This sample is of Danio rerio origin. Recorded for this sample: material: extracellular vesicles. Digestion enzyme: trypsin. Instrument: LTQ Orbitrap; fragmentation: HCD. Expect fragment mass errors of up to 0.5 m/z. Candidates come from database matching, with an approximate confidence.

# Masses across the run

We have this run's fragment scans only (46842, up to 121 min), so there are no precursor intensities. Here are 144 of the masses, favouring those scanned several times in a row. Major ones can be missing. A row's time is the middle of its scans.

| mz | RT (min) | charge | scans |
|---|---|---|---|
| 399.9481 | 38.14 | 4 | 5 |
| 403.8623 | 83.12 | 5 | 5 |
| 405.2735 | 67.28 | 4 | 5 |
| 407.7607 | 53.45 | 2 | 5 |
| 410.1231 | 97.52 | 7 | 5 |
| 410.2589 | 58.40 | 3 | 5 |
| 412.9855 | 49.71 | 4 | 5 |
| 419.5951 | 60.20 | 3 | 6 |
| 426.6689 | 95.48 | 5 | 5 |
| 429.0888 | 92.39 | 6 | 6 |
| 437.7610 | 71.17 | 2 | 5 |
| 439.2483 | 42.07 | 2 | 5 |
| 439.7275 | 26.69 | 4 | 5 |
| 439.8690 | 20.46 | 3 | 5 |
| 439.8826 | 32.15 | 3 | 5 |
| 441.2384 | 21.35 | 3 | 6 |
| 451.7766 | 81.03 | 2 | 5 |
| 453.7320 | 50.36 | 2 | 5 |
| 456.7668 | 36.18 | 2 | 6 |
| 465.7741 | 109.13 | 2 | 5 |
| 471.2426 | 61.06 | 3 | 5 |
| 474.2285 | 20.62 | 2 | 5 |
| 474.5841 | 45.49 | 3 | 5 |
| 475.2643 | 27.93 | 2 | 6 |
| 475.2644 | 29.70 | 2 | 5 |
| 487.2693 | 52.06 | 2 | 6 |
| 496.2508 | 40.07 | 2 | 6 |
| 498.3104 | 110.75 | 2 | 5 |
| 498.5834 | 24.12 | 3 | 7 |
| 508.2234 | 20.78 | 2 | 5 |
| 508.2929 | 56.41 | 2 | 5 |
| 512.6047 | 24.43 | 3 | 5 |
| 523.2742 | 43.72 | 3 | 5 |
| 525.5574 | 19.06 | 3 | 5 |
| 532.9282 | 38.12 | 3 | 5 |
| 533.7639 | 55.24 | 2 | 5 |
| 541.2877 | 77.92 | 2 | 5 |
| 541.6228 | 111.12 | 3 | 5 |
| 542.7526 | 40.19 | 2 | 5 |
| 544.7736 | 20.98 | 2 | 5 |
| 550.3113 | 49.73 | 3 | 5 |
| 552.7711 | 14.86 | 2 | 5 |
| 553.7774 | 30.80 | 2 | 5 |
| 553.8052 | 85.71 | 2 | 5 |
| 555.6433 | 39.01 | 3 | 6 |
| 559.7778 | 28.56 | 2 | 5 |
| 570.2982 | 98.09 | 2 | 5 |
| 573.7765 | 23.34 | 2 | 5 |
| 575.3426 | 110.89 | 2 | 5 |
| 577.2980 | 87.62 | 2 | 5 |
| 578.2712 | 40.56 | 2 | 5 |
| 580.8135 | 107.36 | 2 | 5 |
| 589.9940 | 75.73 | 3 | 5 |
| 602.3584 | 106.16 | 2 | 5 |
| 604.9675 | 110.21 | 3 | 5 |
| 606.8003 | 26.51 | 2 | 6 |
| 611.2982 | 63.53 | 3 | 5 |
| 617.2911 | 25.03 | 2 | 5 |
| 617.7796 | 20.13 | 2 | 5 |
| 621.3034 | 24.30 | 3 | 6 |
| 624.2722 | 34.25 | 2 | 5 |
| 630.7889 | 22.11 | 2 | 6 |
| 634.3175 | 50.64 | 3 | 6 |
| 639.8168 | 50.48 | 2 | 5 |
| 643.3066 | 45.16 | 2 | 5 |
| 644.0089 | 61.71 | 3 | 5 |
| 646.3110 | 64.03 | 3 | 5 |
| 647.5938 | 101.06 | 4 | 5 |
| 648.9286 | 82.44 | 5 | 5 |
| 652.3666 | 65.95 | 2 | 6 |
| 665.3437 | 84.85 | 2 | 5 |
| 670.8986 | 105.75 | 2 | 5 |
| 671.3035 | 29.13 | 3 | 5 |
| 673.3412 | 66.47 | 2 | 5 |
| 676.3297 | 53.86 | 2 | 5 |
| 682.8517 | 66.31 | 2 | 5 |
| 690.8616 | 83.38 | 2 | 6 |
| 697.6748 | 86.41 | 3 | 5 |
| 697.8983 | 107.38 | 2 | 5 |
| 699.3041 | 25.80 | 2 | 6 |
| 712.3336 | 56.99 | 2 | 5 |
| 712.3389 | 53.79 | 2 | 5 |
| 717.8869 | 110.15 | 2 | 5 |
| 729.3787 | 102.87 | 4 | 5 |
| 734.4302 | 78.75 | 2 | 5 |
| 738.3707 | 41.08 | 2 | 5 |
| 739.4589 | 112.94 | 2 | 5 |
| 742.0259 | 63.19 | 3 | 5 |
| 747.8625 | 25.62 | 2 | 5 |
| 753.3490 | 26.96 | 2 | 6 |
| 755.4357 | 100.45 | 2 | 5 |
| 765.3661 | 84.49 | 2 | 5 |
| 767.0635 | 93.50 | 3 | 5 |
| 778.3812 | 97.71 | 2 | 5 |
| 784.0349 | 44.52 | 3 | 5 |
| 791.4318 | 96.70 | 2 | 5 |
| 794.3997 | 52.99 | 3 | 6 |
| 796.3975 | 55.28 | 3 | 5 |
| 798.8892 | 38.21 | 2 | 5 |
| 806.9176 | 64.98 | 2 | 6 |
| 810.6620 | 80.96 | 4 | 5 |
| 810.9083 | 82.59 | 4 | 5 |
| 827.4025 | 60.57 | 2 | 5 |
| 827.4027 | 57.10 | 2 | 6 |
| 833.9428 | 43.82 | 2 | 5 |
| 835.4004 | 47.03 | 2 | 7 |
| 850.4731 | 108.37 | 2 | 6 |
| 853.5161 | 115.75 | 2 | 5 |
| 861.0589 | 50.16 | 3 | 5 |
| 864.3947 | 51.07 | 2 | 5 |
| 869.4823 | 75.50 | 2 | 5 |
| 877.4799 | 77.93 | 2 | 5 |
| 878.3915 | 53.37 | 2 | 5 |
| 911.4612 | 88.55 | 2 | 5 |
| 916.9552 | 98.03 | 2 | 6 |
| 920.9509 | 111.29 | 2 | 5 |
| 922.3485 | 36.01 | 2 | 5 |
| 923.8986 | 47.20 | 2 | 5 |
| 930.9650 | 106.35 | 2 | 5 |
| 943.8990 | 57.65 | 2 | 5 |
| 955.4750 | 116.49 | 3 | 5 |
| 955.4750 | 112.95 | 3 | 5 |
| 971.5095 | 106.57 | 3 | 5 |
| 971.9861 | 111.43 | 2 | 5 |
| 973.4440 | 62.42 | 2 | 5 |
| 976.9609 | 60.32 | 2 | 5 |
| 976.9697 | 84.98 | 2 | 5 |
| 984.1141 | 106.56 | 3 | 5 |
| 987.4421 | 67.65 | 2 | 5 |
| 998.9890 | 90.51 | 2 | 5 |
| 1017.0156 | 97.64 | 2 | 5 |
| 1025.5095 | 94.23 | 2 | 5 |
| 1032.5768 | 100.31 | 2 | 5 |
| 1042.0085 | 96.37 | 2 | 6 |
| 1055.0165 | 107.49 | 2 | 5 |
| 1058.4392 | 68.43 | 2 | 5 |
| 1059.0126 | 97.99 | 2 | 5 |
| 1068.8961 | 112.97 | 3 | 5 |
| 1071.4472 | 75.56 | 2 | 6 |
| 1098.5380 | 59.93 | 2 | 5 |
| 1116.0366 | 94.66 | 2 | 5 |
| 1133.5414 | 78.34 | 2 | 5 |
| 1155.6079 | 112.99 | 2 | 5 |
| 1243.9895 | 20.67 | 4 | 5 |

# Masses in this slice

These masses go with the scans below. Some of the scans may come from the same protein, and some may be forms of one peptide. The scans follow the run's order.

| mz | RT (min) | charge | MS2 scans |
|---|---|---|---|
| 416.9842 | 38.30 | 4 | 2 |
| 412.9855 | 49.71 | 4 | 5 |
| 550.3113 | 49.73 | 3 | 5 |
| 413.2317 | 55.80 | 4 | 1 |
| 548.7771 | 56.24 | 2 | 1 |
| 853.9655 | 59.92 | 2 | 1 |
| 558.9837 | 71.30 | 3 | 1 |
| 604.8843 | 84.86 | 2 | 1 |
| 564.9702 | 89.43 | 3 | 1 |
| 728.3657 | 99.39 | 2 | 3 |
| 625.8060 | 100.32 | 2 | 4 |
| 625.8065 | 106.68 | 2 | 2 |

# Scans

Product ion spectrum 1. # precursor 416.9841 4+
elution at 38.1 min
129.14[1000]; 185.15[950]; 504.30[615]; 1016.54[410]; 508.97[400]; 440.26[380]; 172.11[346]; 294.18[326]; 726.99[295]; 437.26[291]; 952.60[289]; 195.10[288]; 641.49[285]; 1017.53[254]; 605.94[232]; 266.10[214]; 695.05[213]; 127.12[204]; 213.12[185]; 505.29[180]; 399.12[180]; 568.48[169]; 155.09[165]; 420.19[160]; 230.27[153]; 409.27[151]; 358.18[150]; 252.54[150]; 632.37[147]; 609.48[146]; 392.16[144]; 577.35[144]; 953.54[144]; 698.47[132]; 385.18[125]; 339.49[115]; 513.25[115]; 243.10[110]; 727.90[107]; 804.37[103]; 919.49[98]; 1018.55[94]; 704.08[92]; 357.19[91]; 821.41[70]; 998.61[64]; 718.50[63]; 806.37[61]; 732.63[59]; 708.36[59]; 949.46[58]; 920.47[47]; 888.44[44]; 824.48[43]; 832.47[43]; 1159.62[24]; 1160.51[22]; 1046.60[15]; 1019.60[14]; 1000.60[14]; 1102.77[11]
Proposed sequence: VLGNAGHPSSLKPIM[+15.9949]K
Confidence: almost certain
Source protein: Vitellogenin 2 (vtg2, Q1MTC4)
Peak assignments: 129.14 y(1)-H2O; 185.15 a(2); 195.10 b(2)-H2O; 213.12 b(2); 294.18 y(2); 437.26 b(5)-H2O; 504.30 y(4); 505.29 y(4) isotope; 508.97 y(9)++; 568.48 y(10)-H2O++; 577.35 y(10)++; 605.94 y(11)++; 632.37 y(5); 641.49 y(12)++; 698.47 y(13)++; 726.99 y(14)++; 832.47 y(7); 919.49 y(8); 998.61 y(9)-H2O; 1016.54 y(9); 1017.53 y(9) isotope

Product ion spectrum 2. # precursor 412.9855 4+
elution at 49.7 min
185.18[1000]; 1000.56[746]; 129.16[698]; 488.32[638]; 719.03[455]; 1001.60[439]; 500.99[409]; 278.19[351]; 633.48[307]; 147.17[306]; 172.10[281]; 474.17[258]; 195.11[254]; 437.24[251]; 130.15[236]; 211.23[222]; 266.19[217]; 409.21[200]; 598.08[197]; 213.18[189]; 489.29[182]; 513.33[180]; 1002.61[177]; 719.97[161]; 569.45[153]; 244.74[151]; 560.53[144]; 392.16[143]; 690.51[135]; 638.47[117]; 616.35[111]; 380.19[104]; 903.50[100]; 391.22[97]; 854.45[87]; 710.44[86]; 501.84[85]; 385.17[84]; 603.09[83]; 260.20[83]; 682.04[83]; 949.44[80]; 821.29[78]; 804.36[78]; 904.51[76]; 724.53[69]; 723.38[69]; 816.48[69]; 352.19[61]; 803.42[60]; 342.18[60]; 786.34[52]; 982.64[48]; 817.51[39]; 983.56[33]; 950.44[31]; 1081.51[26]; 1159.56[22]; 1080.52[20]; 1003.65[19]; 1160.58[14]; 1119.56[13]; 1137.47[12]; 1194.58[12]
Compared with scan 1, the neutral mass is about 15.99 Da lighter. Recurring here: scan 1's b(2). Shifted by that mass: scan 1's y(2) to 278.19, y(4) to 488.32, y(5) to 616.35, y(7) to 816.48, y(8) to 903.50.
Proposed sequence: VLGNAGHPSSLKPIMK
Confidence: almost certain
Source protein: Vitellogenin 2 (vtg2, Q1MTC4)
Peak assignments: 129.16 y(1)-H2O; 147.17 y(1); 185.18 a(2); 195.11 b(2)-H2O; 213.18 b(2); 244.74 y(4)++; 260.20 y(2)-H2O; 278.19 y(2); 380.19 y(10)+++; 391.22 y(3); 437.24 b(5)-H2O; 488.32 y(4); 489.29 y(4) isotope; 500.99 y(9)++; 560.53 y(10)-H2O++; 569.45 y(10)++; 598.08 y(11)++; 616.35 y(5); 633.48 y(12)++; 690.51 y(13)++; 719.03 y(14)++; 816.48 y(7); 817.51 y(7) isotope; 903.50 y(8); 982.64 y(9)-H2O; 1000.56 y(9); 1001.60 y(9) isotope

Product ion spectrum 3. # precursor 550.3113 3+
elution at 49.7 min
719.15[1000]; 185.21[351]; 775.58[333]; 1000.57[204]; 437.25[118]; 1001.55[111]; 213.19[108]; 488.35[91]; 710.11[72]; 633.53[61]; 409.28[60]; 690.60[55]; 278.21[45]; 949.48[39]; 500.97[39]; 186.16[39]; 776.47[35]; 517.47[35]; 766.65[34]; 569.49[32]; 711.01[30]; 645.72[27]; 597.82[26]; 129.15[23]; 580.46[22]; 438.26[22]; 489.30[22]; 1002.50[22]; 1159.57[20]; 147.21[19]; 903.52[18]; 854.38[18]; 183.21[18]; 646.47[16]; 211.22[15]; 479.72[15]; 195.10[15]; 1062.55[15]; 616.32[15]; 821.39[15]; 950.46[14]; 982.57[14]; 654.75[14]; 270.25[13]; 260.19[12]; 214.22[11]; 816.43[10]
Same neutral mass as scan 2, in a different charge state and at about the same time. Shared peaks include scan 2's y(4), y(9), y(9)++, y(10)++, y(11)++, y(12)++, y(13)++ and y(14)++.
Proposed sequence: VLGNAGHPSSLKPIMK
Confidence: almost certain
Source protein: Vitellogenin 2 (vtg2, Q1MTC4)
Peak assignments: 129.15 y(1)-H2O; 185.21 a(2); 213.19 b(2); 278.21 y(2); 437.25 b(5)-H2O; 488.35 y(4); 489.30 y(4) isotope; 500.97 y(9)++; 569.49 y(10)++; 597.82 y(11)++; 633.53 y(12)++; 690.60 y(13)++; 710.11 y(14)-H2O++; 719.15 y(14)++; 766.65 y(15)-H2O++; 775.58 y(15)++; 1000.57 y(9); 1001.55 y(9) isotope

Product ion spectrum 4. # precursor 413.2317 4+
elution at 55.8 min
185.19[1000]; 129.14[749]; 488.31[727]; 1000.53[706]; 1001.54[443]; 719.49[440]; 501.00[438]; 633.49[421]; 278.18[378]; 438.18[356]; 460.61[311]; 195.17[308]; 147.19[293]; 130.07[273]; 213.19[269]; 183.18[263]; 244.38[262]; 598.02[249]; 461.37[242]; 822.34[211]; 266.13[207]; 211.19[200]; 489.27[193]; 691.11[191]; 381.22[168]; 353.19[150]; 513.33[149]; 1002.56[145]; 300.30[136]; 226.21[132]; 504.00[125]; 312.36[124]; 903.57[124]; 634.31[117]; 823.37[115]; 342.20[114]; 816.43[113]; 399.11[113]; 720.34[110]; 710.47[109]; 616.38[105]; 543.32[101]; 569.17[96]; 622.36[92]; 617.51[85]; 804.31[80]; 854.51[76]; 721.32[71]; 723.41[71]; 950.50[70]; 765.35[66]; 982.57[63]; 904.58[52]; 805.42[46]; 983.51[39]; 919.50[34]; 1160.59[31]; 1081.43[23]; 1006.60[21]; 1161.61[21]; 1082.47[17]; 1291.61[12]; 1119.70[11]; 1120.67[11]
Relative to scan 2, the neutral mass is about 0.98 Da heavier. The peaks in common include scan 2's y(5), y(8), y(9), y(9)++, y(10)++, y(11)++, y(12)++ and y(14)++.
Proposed sequence: VLGN[+0.9840]AGHPSSLKPIMK
Confidence: highly likely
Source protein: Vitellogenin 2 (vtg2, Q1MTC4)
Peak assignments: 129.14 y(1)-H2O; 147.19 y(1); 185.19 a(2); 195.17 b(2)-H2O; 213.19 b(2); 278.18 y(2); 399.11 y(11)+++; 438.18 b(5)-H2O; 488.31 y(4); 489.27 y(4) isotope; 501.00 y(9)++; 513.33 b(6); 569.17 y(10)++; 598.02 y(11)++; 616.38 y(5); 622.36 a(7); 633.49 y(12)++; 691.11 y(13)++; 710.47 y(14)-H2O++; 719.49 y(14)++; 816.43 y(7) or b(9)-H2O; 903.57 y(8); 904.58 y(8) isotope; 982.57 y(9)-H2O; 983.51 y(9)-H2O isotope; 1000.53 y(9); 1001.54 y(9) isotope; 1006.60 a(11); 1119.70 y(10)-H2O

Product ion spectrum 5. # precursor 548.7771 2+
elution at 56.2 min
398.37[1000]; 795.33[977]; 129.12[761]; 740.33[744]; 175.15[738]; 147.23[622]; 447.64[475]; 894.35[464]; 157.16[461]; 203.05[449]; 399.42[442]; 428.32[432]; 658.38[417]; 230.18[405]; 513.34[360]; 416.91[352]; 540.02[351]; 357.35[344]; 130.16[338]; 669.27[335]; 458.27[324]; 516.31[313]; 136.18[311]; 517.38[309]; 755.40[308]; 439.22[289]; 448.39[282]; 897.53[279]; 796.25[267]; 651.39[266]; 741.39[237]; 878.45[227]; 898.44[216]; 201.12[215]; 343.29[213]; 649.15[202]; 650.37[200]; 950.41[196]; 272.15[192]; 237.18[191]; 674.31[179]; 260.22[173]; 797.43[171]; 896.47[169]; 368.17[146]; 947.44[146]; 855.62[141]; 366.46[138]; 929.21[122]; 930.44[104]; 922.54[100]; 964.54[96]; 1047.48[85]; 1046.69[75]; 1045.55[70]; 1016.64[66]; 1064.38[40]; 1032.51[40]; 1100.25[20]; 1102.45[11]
Proposed sequence: AMVHDDAPLK
Confidence: almost certain
Source protein: Vitellogenin 2 (vtg2, Q1MTC4)
Peak assignments: 129.12 y(1)-H2O; 147.23 y(1); 175.15 a(2); 203.05 b(2); 260.22 y(2); 272.15 y(5)++; 357.35 y(3); 398.37 y(7)++; 428.32 y(4); 439.22 b(4); 447.64 y(8)++; 513.34 y(9)++; 540.02 parent-H2O++; 651.39 b(6)-H2O; 658.38 y(6); 669.27 b(6); 740.33 b(7); 741.39 b(7) isotope; 795.33 y(7); 796.25 y(7) isotope; 894.35 y(8); 950.41 b(9)

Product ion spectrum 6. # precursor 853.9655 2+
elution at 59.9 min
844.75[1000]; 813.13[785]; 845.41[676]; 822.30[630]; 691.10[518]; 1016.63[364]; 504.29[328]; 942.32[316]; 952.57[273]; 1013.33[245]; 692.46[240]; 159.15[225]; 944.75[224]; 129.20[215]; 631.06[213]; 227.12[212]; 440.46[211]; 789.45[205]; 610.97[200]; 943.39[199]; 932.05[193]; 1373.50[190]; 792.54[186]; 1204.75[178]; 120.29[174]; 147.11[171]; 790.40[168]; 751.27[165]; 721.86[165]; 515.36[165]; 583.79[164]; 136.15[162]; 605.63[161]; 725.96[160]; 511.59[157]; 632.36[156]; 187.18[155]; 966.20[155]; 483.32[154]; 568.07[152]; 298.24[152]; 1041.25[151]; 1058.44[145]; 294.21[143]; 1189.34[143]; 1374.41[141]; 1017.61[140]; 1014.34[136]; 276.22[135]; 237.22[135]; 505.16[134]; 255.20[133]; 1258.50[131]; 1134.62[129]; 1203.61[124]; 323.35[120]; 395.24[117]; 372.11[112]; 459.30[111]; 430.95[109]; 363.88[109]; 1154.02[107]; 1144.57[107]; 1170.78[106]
Against scan 1, this peptide measures about 42.01 Da heavier. Recurring here: scan 1's y(4), y(5) and y(9). Shifted by that mass: scan 1's b(2) to 255.20.
Proposed sequence: [+42.0106]-VLGNAGHPSSLKPIM[+15.9949]K
Confidence: more likely than not
Source protein: Vitellogenin 2 (vtg2, Q1MTC4), if the peptide is right
Peak assignments: 129.20 y(1)-H2O; 147.11 y(1); 227.12 a(2); 237.22 b(2)-H2O; 255.20 b(2); 276.22 y(2)-H2O; 294.21 y(2) or b(3)-H2O; 504.29 y(4); 505.16 y(4) isotope; 632.36 y(5); 691.10 b(7); 844.75 parent-H2O++; 1016.63 y(9); 1017.61 y(9) isotope; 1058.44 b(11)-NH3; 1203.61 b(12)

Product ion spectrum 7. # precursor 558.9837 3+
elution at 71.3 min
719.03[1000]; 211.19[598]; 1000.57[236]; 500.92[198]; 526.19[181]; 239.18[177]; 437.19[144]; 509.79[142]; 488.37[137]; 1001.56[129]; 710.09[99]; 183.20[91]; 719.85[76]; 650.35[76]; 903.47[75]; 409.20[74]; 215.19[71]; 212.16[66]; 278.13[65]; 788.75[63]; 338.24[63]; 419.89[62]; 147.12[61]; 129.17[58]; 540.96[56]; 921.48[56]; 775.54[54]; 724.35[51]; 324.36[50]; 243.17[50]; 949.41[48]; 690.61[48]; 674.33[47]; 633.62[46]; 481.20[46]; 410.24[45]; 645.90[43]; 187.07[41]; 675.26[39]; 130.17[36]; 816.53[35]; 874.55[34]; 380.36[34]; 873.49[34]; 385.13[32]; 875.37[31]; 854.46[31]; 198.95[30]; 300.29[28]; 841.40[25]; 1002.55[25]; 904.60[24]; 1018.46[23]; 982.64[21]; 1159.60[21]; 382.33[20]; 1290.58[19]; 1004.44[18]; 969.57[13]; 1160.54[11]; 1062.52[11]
Against scan 2, the neutral mass is about 26.02 Da heavier. Shared peaks include scan 2's y(1), y(2), y(4), y(7), y(8), y(9), y(9)++ and y(14)++. Shifted by that mass: that scan's b(2) to 239.18.
Proposed sequence: [+26.0157]-VLGNAGHPSSLKPIMK
Confidence: highly likely
Source protein: Vitellogenin 2 (vtg2, Q1MTC4)
Peak assignments: 129.17 y(1)-H2O; 147.12 y(1); 211.19 a(2); 239.18 b(2); 278.13 y(2); 338.24 b(7)++; 481.20 b(5); 488.37 y(4); 500.92 y(9)++; 710.09 y(14)-H2O++; 719.03 y(14)++; 775.54 y(15)++; 816.53 y(7); 841.40 b(9)-H2O; 903.47 y(8); 904.60 y(8) isotope; 1000.57 y(9); 1001.56 y(9) isotope

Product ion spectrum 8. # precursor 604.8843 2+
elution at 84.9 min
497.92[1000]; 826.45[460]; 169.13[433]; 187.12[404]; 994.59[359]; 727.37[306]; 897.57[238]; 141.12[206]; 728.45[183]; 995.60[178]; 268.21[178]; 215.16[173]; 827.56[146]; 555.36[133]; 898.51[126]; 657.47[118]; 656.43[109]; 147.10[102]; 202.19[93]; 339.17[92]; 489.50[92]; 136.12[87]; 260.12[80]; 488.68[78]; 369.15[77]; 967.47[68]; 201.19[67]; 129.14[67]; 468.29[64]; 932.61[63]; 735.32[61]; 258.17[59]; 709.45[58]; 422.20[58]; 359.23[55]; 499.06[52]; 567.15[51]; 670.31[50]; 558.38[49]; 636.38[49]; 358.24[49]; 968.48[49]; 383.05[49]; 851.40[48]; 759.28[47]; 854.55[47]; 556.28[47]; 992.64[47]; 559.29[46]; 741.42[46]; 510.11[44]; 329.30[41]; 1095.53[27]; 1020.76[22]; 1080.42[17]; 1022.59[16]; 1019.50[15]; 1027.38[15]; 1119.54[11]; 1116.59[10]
Proposed sequence: TLPAVATPVVLK
Confidence: almost certain
Source protein: Vitellogenin 2 (vtg2, Q1MTC4)
Peak assignments: 129.14 y(1)-H2O; 147.10 y(1); 187.12 a(2); 215.16 b(2); 260.12 y(2); 359.23 y(3); 497.92 y(10)++; 555.36 y(5); 556.28 y(5) isotope; 636.38 b(7)-H2O; 656.43 y(6); 709.45 y(7)-H2O; 727.37 y(7); 728.45 y(7) isotope; 826.45 y(8); 827.56 y(8) isotope; 897.57 y(9); 898.51 y(9) isotope; 994.59 y(10); 995.60 y(10) isotope

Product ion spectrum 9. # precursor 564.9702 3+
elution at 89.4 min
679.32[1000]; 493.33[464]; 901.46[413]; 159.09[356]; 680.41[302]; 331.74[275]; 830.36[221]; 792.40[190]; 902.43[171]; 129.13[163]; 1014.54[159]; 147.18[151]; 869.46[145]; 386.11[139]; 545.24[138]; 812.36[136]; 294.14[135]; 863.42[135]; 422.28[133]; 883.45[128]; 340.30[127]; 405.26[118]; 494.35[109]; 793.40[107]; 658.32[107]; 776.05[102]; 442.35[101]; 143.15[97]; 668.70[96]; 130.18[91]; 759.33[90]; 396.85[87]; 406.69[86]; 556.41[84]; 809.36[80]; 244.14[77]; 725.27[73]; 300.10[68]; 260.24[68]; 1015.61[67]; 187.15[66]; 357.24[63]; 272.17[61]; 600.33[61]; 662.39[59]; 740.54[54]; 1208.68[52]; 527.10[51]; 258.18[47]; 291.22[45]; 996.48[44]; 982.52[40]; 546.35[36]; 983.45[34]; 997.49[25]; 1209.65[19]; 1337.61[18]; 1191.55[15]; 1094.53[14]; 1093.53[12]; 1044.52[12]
Proposed sequence: AATLKDTEAIWAQFK
Confidence: almost certain
Source protein: Vitellogenin 2 (vtg2, Q1MTC4)
Peak assignments: 129.13 y(1)-H2O; 143.15 b(2); 147.18 y(1); 159.09 immonium W; 244.14 b(3); 294.14 y(2); 340.30 y(5)++; 357.24 b(4); 396.85 y(6)++; 405.26 y(3)-NH3; 406.69 b(8)-H2O++; 422.28 y(3); 442.35 b(9)-H2O++; 493.33 y(4); 494.35 y(4) isotope; 600.33 b(6); 662.39 y(5)-NH3; 668.70 y(11)++; 679.32 y(5); 680.41 y(5) isotope; 725.27 y(12)++; 776.05 y(13)++; 792.40 y(6); 793.40 y(6) isotope; 812.36 b(8)-H2O; 830.36 b(8); 863.42 y(7); 883.45 b(9)-H2O; 901.46 b(9); 902.43 b(9) isotope; 996.48 b(10)-H2O; 1014.54 b(10); 1015.61 b(10) isotope; 1093.53 y(9); 1208.68 y(10); 1209.65 y(10) isotope

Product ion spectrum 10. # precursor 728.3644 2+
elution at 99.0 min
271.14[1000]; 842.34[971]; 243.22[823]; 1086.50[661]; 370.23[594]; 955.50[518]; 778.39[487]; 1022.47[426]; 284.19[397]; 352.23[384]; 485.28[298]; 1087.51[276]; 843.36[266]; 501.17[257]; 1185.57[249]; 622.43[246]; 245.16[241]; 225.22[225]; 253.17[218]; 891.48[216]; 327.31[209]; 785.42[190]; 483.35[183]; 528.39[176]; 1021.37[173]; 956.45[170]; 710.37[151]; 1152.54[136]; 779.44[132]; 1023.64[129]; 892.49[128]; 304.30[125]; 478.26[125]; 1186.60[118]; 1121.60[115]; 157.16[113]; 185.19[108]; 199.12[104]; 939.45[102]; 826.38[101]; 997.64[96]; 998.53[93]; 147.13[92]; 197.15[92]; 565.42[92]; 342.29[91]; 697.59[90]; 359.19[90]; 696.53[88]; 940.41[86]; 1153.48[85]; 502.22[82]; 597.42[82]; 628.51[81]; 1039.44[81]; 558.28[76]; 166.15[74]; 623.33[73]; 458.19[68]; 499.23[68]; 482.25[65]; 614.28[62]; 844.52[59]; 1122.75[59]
Proposed sequence: [+42.0106]-EVVMLGYGSM[+15.9949]IAK
Confidence: about even
Source protein: Vitellogenin 2 (vtg2, Q1MTC4), if the peptide is right
Peak assignments: 147.13 y(1); 243.22 a(2); 253.17 b(2)-H2O; 271.14 b(2); 342.29 a(3); 352.23 b(3)-H2O; 370.23 b(3); 478.26 y(4); 501.17 b(4); 502.22 b(4) isotope; 565.42 y(5); 614.28 b(5); 622.43 y(6); 623.33 y(6) isotope; 785.42 y(7); 842.34 y(8); 843.36 y(8) isotope; 891.48 b(8); 892.49 b(8) isotope; 955.50 y(9); 956.45 y(9) isotope; 1086.50 y(10); 1087.51 y(10) isotope; 1185.57 y(11); 1186.60 y(11) isotope

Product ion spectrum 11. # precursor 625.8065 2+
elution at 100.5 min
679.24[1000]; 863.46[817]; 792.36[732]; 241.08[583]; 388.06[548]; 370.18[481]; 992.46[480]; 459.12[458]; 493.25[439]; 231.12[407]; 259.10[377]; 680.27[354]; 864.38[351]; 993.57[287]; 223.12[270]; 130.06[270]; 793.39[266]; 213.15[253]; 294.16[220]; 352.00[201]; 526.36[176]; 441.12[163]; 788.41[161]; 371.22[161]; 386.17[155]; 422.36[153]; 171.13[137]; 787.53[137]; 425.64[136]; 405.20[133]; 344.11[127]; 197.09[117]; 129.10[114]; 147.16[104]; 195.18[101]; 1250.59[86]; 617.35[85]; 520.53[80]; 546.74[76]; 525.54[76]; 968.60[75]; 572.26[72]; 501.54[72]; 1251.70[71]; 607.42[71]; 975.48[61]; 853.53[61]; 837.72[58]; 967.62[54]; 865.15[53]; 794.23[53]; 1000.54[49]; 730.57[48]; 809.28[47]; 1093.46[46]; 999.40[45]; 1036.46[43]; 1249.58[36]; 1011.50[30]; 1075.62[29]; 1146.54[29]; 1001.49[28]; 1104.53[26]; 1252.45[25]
Relative to scan 9, this peptide measures about 442.29 Da lighter. The peaks in common include scan 9's y(1), y(2), y(3), y(4), y(5), y(6), y(7) and y(9). Moved by the same mass: scan 9's b(8) to 388.06 (b(3) here), b(9) to 459.12 (b(4) here), b(10) to 572.26 (b(5) here).
Proposed sequence: [+42.0106]-DTEAIWAQFK
Confidence: highly likely
Source protein: Vitellogenin 2 (vtg2, Q1MTC4)
Peak assignments: 129.10 y(1)-H2O; 130.06 a(1) or y(1)-NH3; 147.16 y(1); 231.12 a(2); 241.08 b(2)-H2O; 259.10 b(2); 294.16 y(2); 388.06 b(3); 405.20 y(3)-NH3; 422.36 y(3); 441.12 b(4)-H2O; 459.12 b(4); 493.25 y(4); 572.26 b(5); 679.24 y(5); 680.27 y(5) isotope; 792.36 y(6); 793.39 y(6) isotope; 863.46 y(7); 864.38 y(7) isotope; 975.48 y(8)-NH3; 992.46 y(8); 993.57 y(8) isotope; 1075.62 y(9)-H2O; 1093.46 y(9); 1104.53 b(9)

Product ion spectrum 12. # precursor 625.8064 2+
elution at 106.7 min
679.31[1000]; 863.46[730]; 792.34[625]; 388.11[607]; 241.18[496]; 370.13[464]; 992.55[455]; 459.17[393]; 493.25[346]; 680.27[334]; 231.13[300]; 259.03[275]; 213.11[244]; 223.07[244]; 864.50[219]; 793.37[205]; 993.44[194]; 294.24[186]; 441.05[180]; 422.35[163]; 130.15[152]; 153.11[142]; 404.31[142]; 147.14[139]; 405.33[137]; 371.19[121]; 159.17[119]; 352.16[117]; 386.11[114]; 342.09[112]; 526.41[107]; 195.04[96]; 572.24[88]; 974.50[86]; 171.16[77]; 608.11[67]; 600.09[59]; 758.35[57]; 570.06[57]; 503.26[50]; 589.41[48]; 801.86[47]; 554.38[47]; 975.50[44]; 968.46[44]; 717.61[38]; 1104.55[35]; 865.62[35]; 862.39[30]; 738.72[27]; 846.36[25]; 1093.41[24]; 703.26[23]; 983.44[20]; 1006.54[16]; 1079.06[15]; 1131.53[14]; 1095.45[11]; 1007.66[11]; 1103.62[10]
The same precursor as scan 11, but 6 min later. Recurring here: scan 11's y(2), y(3), y(4), y(5), y(6), y(7), y(8) and y(9).
Proposed sequence: [+42.0106]-DTEAIWAQFK
Confidence: more likely than not
Source protein: Vitellogenin 2 (vtg2, Q1MTC4), if the peptide is right
Peak assignments: 130.15 a(1) or y(1)-NH3; 147.14 y(1); 159.17 immonium W; 231.13 a(2); 241.18 b(2)-H2O; 259.03 b(2); 294.24 y(2); 370.13 b(3)-H2O; 371.19 b(3)-H2O isotope; 388.11 b(3); 404.31 y(3)-H2O; 422.35 y(3); 441.05 b(4)-H2O; 459.17 b(4); 493.25 y(4); 572.24 b(5); 679.31 y(5); 680.27 y(5) isotope; 758.35 b(6); 792.34 y(6); 793.37 y(6) isotope; 846.36 y(7)-NH3; 863.46 y(7); 864.50 y(7) isotope; 974.50 y(8)-H2O; 992.55 y(8); 993.44 y(8) isotope; 1093.41 y(9); 1104.55 b(9)

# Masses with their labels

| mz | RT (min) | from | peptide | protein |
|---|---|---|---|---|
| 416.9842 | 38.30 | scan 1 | VLGNAGHPSSLKPIM[+15.9949]K | vtg2 |
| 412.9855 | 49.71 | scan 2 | VLGNAGHPSSLKPIMK | vtg2 |
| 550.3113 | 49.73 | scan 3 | VLGNAGHPSSLKPIMK | vtg2 |
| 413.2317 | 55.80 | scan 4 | VLGN[+0.9840]AGHPSSLKPIMK | vtg2 |
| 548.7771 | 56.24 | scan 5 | AMVHDDAPLK | vtg2 |
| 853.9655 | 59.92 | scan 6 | [+42.0106]-VLGNAGHPSSLKPIM[+15.9949]K (uncertain) | vtg2, if the peptide is right |
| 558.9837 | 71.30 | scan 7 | [+26.0157]-VLGNAGHPSSLKPIMK | vtg2 |
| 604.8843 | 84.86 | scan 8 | TLPAVATPVVLK | vtg2 |
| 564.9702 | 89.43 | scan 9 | AATLKDTEAIWAQFK | vtg2 |
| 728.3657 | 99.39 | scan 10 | [+42.0106]-EVVMLGYGSM[+15.9949]IAK (only a guess) | vtg2, if the peptide is right |
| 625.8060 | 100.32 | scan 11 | [+42.0106]-DTEAIWAQFK | vtg2 |
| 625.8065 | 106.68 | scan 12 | [+42.0106]-DTEAIWAQFK (uncertain) | vtg2, if the peptide is right |

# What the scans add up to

- Scans 1, 2, 3, 4, 5, 7, 8, 9 and 11: 5 peptides of Vitellogenin 2 (vtg2, Q1MTC4). These scans cover residues 323-332, 342-356, 368-379 and 483-498 of its 1631 residues. Scans 6, 10 and 12 may belong here too.